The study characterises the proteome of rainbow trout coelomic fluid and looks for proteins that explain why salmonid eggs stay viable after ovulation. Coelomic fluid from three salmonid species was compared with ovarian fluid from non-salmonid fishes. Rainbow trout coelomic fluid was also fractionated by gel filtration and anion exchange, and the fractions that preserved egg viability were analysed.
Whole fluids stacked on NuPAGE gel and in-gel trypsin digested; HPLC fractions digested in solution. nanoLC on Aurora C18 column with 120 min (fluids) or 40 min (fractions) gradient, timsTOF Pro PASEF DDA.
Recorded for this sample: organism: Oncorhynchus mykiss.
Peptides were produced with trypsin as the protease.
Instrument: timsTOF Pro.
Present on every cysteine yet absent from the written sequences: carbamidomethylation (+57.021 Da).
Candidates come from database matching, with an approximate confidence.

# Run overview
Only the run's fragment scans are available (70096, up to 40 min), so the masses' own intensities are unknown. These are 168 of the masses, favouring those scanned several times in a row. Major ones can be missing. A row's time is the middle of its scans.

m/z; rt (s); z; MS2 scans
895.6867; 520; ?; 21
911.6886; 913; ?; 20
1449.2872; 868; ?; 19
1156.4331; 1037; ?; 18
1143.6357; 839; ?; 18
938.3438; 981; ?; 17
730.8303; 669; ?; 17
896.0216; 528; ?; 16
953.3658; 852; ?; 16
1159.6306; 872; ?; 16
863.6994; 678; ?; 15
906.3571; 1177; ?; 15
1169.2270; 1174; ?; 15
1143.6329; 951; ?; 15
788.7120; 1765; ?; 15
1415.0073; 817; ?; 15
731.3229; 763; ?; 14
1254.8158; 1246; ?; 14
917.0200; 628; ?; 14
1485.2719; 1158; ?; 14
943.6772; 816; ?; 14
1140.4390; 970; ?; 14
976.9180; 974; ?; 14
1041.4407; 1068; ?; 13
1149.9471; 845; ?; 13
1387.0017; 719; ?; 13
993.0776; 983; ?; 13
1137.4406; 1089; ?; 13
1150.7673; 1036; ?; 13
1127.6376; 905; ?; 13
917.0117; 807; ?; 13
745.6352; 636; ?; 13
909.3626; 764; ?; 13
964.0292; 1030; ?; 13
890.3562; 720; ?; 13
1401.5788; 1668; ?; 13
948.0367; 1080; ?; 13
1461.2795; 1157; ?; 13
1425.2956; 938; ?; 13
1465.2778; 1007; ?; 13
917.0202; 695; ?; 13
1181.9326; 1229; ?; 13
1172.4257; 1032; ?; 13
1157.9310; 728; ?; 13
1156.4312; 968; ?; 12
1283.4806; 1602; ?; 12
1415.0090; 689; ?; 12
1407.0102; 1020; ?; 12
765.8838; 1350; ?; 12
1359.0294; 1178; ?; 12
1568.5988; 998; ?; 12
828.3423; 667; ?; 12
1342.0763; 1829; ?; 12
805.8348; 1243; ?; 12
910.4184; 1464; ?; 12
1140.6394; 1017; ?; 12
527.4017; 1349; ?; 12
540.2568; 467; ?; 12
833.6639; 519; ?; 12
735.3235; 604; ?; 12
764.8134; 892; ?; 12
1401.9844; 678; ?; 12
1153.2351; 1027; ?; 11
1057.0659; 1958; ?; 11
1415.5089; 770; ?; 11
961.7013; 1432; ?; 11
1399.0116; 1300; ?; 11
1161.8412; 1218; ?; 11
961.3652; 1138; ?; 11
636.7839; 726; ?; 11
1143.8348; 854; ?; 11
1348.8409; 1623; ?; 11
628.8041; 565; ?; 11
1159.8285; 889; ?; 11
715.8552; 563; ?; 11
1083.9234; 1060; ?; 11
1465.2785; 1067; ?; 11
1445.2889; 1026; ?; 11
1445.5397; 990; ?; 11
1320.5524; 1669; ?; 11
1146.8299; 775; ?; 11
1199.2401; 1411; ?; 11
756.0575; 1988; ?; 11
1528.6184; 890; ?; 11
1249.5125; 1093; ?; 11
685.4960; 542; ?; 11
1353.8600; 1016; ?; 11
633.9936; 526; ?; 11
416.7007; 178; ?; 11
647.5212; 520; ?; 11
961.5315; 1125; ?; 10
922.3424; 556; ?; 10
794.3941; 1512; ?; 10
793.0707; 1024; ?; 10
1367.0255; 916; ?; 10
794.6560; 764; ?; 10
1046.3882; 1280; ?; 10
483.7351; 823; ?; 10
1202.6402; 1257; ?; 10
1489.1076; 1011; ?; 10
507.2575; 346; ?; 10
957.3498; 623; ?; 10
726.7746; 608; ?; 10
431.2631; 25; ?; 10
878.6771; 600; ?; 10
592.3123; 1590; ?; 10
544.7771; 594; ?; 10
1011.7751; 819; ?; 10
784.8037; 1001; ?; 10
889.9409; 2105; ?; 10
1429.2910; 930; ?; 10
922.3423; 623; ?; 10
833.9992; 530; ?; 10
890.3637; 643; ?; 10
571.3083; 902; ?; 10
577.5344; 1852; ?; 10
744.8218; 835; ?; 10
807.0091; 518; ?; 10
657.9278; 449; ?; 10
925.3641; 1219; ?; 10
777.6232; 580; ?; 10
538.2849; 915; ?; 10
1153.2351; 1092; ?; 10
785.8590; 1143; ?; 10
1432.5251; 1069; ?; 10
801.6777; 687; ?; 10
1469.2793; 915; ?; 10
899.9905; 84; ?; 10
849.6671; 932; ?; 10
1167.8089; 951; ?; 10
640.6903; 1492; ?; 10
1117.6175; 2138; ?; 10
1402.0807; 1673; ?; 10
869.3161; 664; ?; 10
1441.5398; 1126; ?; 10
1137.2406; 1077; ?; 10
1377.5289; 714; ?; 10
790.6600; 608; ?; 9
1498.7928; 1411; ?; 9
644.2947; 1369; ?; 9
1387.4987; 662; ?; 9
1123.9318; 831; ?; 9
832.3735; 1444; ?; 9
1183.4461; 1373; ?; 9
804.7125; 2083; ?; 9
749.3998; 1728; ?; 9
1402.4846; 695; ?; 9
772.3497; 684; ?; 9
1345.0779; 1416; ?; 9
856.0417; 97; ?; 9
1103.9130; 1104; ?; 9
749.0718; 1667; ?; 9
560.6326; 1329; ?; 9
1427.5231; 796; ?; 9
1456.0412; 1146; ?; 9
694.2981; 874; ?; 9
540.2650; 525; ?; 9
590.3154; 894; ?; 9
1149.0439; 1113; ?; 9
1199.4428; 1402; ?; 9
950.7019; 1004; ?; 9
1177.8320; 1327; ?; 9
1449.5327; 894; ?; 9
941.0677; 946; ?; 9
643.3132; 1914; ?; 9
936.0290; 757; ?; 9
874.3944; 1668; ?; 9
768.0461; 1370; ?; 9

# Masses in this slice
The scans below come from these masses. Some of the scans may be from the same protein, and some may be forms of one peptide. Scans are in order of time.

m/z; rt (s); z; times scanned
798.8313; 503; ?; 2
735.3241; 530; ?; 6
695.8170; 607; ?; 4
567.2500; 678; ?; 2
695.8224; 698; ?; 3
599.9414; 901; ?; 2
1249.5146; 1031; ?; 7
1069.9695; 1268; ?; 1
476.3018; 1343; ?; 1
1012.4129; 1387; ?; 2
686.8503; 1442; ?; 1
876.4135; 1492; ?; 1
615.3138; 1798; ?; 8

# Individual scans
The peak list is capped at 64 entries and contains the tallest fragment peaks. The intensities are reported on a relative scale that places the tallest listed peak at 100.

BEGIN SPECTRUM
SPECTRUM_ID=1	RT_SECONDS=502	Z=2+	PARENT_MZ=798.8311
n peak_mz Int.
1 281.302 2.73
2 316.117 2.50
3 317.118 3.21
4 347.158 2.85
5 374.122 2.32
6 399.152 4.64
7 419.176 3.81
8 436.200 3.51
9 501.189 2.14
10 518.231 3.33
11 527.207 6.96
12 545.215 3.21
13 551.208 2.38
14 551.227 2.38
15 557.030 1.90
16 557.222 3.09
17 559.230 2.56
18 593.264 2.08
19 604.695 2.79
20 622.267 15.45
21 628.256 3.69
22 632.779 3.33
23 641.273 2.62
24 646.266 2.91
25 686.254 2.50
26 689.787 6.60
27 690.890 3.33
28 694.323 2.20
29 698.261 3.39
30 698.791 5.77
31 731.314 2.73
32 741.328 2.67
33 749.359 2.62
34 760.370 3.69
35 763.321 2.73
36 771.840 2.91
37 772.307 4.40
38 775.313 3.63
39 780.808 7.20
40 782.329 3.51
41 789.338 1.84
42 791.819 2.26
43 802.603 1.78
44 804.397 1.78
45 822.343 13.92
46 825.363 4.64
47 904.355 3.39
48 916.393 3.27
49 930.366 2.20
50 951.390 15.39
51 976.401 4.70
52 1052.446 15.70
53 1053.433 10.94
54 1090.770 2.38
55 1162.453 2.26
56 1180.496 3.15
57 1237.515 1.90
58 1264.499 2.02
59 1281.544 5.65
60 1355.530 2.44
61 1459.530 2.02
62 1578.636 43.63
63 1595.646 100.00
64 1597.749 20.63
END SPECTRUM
Marked peaks: 436.200: y(4); 551.227: y(5) +D; 622.267: y(6) +A; 347.158: y(7)++ +A; 822.343: y(8) +E; 951.390: y(9) +E; 1052.446: y(10) +T; 1180.496: y(11) +Q; 1281.544: y(12) +T; 641.273: y(12)++; 698.791: y(13)++ +D; 763.321: y(14)++ +E; 316.117: b(3) +AED; 545.215: b(5) +TQ; 646.266: b(6) +T; 775.313: b(7) +E; 904.355: b(8) +E; 419.176: y(4)-NH3; 1264.499: y(12)-NH3; 689.787: y(13)-H2O++; 399.152: b(4)-H2O; 527.207: b(5)-H2O; 628.256: b(6)-H2O
Hits:
1. AEDTQTEEAADSDSK (confidence 99%)
From: Otolith matrix protein OMM-64 (GSONMT00017137001, A0A060XQP6, Oncorhynchus mykiss)

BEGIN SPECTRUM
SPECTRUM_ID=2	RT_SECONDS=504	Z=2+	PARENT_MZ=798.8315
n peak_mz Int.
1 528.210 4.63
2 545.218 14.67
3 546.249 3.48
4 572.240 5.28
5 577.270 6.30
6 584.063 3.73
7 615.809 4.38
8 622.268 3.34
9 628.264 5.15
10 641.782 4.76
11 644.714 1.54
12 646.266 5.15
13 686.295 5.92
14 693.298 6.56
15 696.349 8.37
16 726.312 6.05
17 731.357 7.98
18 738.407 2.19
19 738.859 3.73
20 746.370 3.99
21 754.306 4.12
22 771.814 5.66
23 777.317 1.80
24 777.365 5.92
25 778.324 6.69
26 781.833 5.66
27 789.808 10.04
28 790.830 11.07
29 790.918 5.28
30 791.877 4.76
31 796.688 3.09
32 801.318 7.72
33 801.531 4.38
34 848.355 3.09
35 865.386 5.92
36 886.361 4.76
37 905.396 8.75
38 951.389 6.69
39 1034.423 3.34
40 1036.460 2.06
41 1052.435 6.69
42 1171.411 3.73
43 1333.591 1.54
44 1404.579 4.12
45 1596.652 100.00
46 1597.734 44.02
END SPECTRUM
The same precursor as scan 1 and at about the same time. Shared peaks include scan 1's b(5), b(6), y(6), y(9) and y(10).
Marked peaks: 622.268: y(6); 693.298: y(7) +A; 951.389: y(9) +EE; 1052.435: y(10) +T; 545.218: b(5); 646.266: b(6) +T; 1034.423: y(10)-H2O; 754.306: y(14)-H2O++; 1596.652: prec
Hits:
1. AEDTQTEEAADSDSK (confidence 90%)
From: Otolith matrix protein OMM-64 (GSONMT00017137001, A0A060XQP6, Oncorhynchus mykiss)

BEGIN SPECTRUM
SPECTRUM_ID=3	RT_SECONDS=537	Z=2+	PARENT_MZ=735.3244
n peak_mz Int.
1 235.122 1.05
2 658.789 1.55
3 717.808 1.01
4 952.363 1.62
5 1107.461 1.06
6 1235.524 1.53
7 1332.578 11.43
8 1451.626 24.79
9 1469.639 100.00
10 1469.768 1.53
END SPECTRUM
Marked peaks: 1107.461: y(9); 1235.524: y(10) +Q; 1332.578: y(11) +P; 235.122: b(2) +HP; 952.363: b(8); 1469.639: prec
Hits:
1. HPQDSEEEELEK (confidence 90%)
From: Otolith matrix protein OMM-64 (GSONMT00017137001, A0A060XQP6, Oncorhynchus mykiss)

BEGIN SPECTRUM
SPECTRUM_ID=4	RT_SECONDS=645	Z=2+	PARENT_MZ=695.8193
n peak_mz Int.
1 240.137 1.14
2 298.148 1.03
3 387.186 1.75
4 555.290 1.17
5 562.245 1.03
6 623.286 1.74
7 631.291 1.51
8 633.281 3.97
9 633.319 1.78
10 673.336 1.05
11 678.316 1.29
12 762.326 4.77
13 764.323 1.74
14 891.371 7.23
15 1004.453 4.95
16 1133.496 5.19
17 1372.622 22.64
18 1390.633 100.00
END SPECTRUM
Marked peaks: 562.245: y(4); 633.281: y(5) +A; 762.326: y(6) +E; 891.371: y(7) +E; 1004.453: y(8) +L; 1133.496: y(9) +E; 631.291: y(10)++ +K; 387.186: b(3) +EKE; 240.137: b(2)-H2O; 1390.633: prec
Hits:
1. EKELEEAEEER (confidence 99%)
From: Otolith matrix protein OMM-64 (GSONMT00017137001, A0A060XQP6, Oncorhynchus mykiss)

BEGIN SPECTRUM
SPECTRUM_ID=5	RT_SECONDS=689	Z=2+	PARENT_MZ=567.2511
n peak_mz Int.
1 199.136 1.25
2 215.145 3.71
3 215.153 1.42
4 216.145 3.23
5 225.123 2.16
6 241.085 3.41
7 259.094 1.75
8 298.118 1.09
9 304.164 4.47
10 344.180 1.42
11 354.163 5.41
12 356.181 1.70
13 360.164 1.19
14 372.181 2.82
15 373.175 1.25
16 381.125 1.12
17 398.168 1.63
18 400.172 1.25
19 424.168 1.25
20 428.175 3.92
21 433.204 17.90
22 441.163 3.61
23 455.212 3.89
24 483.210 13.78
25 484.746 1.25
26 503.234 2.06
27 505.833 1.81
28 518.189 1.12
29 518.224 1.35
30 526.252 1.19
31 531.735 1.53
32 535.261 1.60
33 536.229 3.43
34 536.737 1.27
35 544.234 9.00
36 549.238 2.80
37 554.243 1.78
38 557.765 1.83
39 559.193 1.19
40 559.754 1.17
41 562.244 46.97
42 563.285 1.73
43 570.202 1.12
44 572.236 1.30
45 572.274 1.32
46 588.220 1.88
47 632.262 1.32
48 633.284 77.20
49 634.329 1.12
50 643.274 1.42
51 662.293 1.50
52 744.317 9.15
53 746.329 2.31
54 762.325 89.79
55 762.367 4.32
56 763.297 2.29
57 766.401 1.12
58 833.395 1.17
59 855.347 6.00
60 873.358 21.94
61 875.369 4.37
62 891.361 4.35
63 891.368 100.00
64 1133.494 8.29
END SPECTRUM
Compared with scan 4, the neutral mass is about 257.14 Da lighter. Recurring here: that scan's y(4), y(5), y(6) and y(7).
Marked peaks: 304.164: y(2) +ER; 433.204: y(3) +E; 562.244: y(4) +E; 633.284: y(5) +A; 762.325: y(6) +E; 891.368: y(7) +E; 372.181: b(3) +ELE; 544.234: y(4)-H2O; 744.317: y(6)-H2O; 873.358: y(7)-H2O; 225.123: b(2)-H2O; 354.163: b(3)-H2O; 483.210: b(4)-H2O; 554.243: b(5)-H2O; 344.180: a(3); 1133.494: prec; 259.094: EE internal
Hits:
1. ELEEAEEER (confidence 99%)
From: Otolith matrix protein OMM-64 (GSONMT00017137001, A0A060XQP6, Oncorhynchus mykiss)

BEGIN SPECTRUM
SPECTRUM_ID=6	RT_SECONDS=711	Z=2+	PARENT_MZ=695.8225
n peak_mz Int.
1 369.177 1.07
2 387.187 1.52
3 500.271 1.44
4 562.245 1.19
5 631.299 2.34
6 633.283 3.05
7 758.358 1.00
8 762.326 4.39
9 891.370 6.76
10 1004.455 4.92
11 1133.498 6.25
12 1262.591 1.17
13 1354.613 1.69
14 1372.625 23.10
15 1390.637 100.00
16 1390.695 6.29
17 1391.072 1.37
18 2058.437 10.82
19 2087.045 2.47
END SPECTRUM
The same precursor as scan 4. Shared peaks include that scan's b(3), y(4), y(5), y(6), y(7), y(8), y(9) and y(10)++.
Marked peaks: 562.245: y(4); 633.283: y(5) +A; 762.326: y(6) +E; 891.370: y(7) +E; 1004.455: y(8) +L; 1133.498: y(9) +E; 631.299: y(10)++ +K; 387.187: b(3) +EKE; 500.271: b(4) +L; 758.358: b(6) +EE; 369.177: b(3)-H2O; 1390.637: prec
Hits:
1. EKELEEAEEER (confidence 99%)
From: Otolith matrix protein OMM-64 (GSONMT00017137001, A0A060XQP6, Oncorhynchus mykiss)

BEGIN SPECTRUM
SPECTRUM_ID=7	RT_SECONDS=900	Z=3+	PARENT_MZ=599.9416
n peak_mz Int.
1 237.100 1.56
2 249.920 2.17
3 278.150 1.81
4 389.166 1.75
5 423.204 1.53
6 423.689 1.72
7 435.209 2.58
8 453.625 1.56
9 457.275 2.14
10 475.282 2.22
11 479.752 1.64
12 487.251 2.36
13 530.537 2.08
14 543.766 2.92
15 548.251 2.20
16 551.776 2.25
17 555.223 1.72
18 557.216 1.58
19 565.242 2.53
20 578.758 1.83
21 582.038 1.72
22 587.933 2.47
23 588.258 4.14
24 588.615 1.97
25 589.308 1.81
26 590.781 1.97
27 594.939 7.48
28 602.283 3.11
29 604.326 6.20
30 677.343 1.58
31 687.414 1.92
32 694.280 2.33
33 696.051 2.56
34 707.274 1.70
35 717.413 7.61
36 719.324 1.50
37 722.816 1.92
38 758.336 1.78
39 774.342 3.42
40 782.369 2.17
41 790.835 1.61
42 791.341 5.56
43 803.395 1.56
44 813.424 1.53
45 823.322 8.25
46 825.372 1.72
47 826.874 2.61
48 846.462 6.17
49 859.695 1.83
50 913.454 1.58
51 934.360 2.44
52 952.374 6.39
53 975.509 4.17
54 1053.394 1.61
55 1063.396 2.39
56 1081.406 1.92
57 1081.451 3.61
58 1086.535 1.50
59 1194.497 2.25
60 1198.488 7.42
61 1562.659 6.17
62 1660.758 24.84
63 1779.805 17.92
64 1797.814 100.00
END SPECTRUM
Marked peaks: 475.282: y(4); 604.326: y(5) +E; 717.413: y(6) +L; 846.462: y(7) +E; 975.509: y(8) +E; 782.369: y(13)++; 1660.758: y(14) +P; 565.242: b(5); 694.280: b(6) +E; 823.322: b(7) +E; 952.374: b(8) +E; 1081.406: b(9) +E; 1194.497: b(10) +L; 790.835: b(13)++ +EKE; 457.275: y(4)-H2O; 1086.535: y(9)-H2O; 543.766: y(9)-H2O++; 934.360: b(8)-H2O; 1063.396: b(9)-H2O; 1562.659: b(13)-H2O; 1797.814: prec
Hits:
1. HPQDSEEEELEKEAK (confidence 99%)
From: Otolith matrix protein OMM-64 (GSONMT00017137001, A0A060XQP6, Oncorhynchus mykiss)

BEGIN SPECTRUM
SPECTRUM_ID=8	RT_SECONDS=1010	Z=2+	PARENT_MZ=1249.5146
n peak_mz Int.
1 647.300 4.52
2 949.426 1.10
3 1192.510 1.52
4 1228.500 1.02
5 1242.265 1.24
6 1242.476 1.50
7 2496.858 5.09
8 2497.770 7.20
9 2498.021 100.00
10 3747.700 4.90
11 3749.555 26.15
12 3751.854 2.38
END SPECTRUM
Marked peaks: 647.300: y(6); 1192.510: y(11); 2498.021: prec
Hits:
1. TIESDSQEDSVDESEAEPDSNSK (confidence 60%)
From: Otolith matrix protein OMM-64 (GSONMT00017137001, A0A060XQP6, Oncorhynchus mykiss), if the peptide is right

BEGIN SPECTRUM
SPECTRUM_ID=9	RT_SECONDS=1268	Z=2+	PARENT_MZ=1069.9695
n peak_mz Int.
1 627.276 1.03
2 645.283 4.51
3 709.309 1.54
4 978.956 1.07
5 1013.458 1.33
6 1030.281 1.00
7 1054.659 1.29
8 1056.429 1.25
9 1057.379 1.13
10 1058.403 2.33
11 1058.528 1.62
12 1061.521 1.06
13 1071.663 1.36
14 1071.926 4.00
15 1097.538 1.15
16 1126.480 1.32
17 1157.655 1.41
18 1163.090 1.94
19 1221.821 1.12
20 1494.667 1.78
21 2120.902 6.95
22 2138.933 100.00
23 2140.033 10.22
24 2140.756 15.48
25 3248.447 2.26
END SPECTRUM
Marked peaks: 709.309: y(7); 1126.480: y(12); 1494.667: y(16); 645.283: b(8); 1013.458: b(12); 627.276: b(8)-H2O; 2138.933: prec
Hits:
1. DGGGLTGSPDGVSAGTTDGTDSSK (confidence 60%)
From: Otolith matrix protein OMM-64 (GSONMT00017137001, A0A060XQP6, Oncorhynchus mykiss), if the peptide is right

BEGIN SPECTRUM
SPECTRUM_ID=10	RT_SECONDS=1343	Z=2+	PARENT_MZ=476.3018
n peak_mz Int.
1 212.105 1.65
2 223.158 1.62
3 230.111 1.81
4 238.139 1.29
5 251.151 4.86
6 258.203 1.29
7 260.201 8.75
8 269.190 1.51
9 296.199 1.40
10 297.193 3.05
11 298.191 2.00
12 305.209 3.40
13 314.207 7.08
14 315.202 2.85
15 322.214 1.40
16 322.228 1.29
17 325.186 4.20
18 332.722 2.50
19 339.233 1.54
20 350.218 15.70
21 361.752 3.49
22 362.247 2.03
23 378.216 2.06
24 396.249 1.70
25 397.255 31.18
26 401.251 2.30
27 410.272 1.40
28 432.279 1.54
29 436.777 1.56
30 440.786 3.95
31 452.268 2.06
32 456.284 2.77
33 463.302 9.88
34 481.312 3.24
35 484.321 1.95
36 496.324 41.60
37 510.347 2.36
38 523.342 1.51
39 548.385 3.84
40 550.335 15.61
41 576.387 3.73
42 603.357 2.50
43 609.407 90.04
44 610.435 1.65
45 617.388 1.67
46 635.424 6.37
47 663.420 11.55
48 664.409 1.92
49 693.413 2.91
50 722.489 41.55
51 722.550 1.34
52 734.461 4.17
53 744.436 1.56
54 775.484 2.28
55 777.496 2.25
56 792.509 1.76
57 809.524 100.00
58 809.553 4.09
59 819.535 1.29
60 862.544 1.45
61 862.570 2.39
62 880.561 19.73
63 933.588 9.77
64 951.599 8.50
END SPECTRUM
Marked peaks: 260.201: y(2) +LK; 397.255: y(3) +H; 496.324: y(4) +V; 609.407: y(5) +L; 305.209: y(5)++; 722.489: y(6) +L; 361.752: y(6)++; 809.524: y(7) +S; 880.561: y(8) +A; 440.786: y(8)++; 230.111: b(3) +AAS; 456.284: b(5) +LL; 792.509: y(7)-NH3; 862.544: y(8)-H2O; 432.279: y(8)-NH3++; 212.105: b(3)-H2O; 325.186: b(4)-H2O; 951.599: prec; 251.151: HL internal; 296.199: SLL-H2O internal; 314.207: SLL internal; 350.218: LVH internal; 463.302: LLVH internal
Hits:
1. AASLLVHLK (confidence 99%)
From: Otolith matrix protein OMM-64 (GSONMT00017137001, A0A060XQP6, Oncorhynchus mykiss)

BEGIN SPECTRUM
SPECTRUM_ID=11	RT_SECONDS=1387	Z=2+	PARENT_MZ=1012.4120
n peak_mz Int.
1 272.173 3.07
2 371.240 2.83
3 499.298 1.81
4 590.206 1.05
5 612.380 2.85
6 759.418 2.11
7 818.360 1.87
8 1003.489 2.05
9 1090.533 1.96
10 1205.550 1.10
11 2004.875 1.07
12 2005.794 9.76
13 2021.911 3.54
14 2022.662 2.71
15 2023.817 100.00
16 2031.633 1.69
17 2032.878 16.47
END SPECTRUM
Marked peaks: 272.173: y(2) +PR; 371.240: y(3) +V; 499.298: y(4) +Q; 612.380: y(5) +I; 759.418: y(6) +M[Oxidation]; 1003.489: y(8) +DE; 1090.533: y(9) +S; 1205.550: y(10) +D; 818.360: y(14)++; 590.206: b(6); 2023.817: prec
Hits:
1. DSADNSNDDSDEM[Oxidation]IQVPR (confidence 90%)
From: Otolith matrix protein OMM-64 (GSONMT00017137001, A0A060XQP6, Oncorhynchus mykiss)

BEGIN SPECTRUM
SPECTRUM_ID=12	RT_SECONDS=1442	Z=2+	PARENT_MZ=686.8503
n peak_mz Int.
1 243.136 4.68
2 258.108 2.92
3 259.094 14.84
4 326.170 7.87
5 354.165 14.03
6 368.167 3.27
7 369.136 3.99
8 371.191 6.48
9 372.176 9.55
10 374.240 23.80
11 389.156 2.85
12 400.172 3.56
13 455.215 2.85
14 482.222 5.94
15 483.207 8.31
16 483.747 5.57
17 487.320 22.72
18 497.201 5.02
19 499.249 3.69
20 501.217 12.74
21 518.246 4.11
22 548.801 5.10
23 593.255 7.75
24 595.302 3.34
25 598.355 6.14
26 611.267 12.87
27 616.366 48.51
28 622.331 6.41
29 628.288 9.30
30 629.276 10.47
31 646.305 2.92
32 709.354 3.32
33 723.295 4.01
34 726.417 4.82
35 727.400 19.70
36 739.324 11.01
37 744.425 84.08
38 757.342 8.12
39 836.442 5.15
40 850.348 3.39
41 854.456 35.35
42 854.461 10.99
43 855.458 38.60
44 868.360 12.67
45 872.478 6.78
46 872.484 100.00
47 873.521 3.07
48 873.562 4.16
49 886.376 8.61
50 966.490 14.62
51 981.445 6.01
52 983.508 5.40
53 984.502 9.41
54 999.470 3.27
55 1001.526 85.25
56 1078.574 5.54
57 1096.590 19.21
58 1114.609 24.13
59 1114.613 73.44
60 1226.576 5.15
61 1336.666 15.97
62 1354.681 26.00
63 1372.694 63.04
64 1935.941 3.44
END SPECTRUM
Marked peaks: 374.240: y(3) +NLK; 487.320: y(4) +I; 616.366: y(5) +E; 744.425: y(6) +Q; 872.484: y(7) +Q; 1001.526: y(8) +E; 1114.609: y(9) +L; 622.331: y(10)++ +E; 259.094: b(2) +EE; 372.176: b(3) +L; 501.217: b(4) +E; 629.276: b(5) +Q; 757.342: b(6) +Q; 886.376: b(7) +E; 999.470: b(8) +I; 1226.576: b(10) +NL; 598.355: y(5)-H2O; 726.417: y(6)-H2O; 727.400: y(6)-NH3; 854.461: y(7)-H2O; 855.458: y(7)-NH3; 983.508: y(8)-H2O; 984.502: y(8)-NH3; 1096.590: y(9)-H2O; 548.801: y(9)-H2O++; 354.165: b(3)-H2O; 483.207: b(4)-H2O; 611.267: b(5)-H2O; 739.324: b(6)-H2O; 868.360: b(7)-H2O; 981.445: b(8)-H2O; 1372.694: prec; 243.136: EL internal; 258.108: EQ internal; 371.191: LEQ internal; 499.249: LEQQ internal
Hits:
1. EELEQQEINLK (confidence 99%)
From: Otolith matrix protein OMM-64 (GSONMT00017137001, A0A060XQP6, Oncorhynchus mykiss)

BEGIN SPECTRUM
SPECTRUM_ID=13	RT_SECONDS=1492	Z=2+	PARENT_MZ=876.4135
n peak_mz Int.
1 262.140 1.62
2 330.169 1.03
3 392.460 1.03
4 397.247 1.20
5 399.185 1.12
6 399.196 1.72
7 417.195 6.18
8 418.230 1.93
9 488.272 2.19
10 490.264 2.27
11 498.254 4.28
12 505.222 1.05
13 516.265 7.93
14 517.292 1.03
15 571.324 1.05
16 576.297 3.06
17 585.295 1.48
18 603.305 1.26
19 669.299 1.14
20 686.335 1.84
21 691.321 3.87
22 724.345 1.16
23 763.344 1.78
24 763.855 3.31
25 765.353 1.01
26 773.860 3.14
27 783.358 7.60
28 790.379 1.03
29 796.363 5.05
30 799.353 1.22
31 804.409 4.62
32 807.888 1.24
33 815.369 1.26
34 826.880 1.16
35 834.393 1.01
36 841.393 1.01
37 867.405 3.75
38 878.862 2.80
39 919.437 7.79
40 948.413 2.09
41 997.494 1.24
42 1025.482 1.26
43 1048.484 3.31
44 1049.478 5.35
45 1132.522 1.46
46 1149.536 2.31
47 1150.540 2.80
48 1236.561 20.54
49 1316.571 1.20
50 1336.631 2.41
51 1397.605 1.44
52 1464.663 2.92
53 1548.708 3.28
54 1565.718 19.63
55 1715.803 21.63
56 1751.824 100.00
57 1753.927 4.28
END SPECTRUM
Marked peaks: 262.140: y(2) +DK; 418.230: y(4) +GV; 576.297: y(6) +SA; 691.321: y(7) +D; 804.409: y(8) +L; 919.437: y(9) +D; 1048.484: y(10) +E; 1149.536: y(11) +T; 1236.561: y(12) +S; 1464.663: y(14) +EV; 1565.718: y(15) +T; 783.358: y(15)++; 826.880: y(16)++ +S; 417.195: b(4); 516.265: b(5) +V; 603.305: b(6) +S; 948.413: b(9) +TED; 1548.708: y(15)-NH3; 399.185: b(4)-H2O; 498.254: b(5)-H2O; 585.295: b(6)-H2O; 686.335: b(7)-H2O; 815.369: b(8)-H2O; 1316.571: b(13)-H2O; 488.272: a(5); 867.405: prec-H2O++; 1751.824: prec; 1150.540: y(11) isotope
Hits:
1. VSTEVSTEDLDSAGVDK (confidence 99%)
From: Otolith matrix protein OMM-64 (GSONMT00017137001, A0A060XQP6, Oncorhynchus mykiss)

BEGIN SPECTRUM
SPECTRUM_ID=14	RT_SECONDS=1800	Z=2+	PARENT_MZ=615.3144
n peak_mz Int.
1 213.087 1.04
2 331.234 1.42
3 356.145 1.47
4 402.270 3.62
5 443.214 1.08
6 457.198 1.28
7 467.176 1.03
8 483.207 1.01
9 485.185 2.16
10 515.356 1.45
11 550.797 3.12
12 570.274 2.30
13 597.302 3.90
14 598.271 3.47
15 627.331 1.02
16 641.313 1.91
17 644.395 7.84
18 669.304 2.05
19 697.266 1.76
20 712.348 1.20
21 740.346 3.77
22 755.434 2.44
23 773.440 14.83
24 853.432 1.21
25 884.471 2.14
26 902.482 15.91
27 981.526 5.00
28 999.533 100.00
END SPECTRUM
Marked peaks: 331.234: y(3) +ALK; 402.270: y(4) +A; 515.356: y(5) +L; 644.395: y(6) +E; 773.440: y(7) +E; 902.482: y(8) +E; 999.533: y(9) +P; 550.797: y(10)++ +T; 457.198: b(4); 755.434: y(7)-H2O; 884.471: y(8)-H2O; 981.526: y(9)-H2O; 213.087: b(2)-H2O; 697.266: b(6)-H2O; 356.145: PEE internal; 443.214: EELA internal; 485.185: PEEE internal; 598.271: PEEEL internal; 669.304: PEEELA internal
Hits:
1. ETPEEELAALK (confidence 99%)
From: C-type lectin domain-containing protein (LOC100301666, A0A8C7SWX8, Oncorhynchus mykiss)

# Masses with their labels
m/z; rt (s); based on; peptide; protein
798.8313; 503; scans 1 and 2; AEDTQTEEAADSDSK; GSONMT00017137001
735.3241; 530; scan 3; HPQDSEEEELEK; GSONMT00017137001
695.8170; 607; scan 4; EKELEEAEEER; GSONMT00017137001
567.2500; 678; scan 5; ELEEAEEER; GSONMT00017137001
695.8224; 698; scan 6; EKELEEAEEER; GSONMT00017137001
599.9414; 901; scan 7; HPQDSEEEELEKEAK; GSONMT00017137001
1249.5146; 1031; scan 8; TIESDSQEDSVDESEAEPDSNSK (uncertain); GSONMT00017137001, if the peptide is right
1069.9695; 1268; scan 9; DGGGLTGSPDGVSAGTTDGTDSSK (uncertain); GSONMT00017137001, if the peptide is right
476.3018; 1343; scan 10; AASLLVHLK; GSONMT00017137001
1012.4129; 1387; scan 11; DSADNSNDDSDEM[Oxidation]IQVPR; GSONMT00017137001
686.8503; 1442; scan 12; EELEQQEINLK; GSONMT00017137001
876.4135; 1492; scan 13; VSTEVSTEDLDSAGVDK; GSONMT00017137001
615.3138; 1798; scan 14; ETPEEELAALK; C-type lectin domain-containing protein (A0A8C7SWX8)

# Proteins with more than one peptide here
- Scans 1, 2, 3, 4, 5, 6, 7, 10, 11, 12 and 13: 9 peptides of Otolith matrix protein OMM-64 (GSONMT00017137001, A0A060XQP6, Oncorhynchus mykiss). These scans cover residues 35-43, 159-175, 283-297, 341-369, 415-429 and 431-441 of its 628 residues. Scans 8 and 9 may belong here too.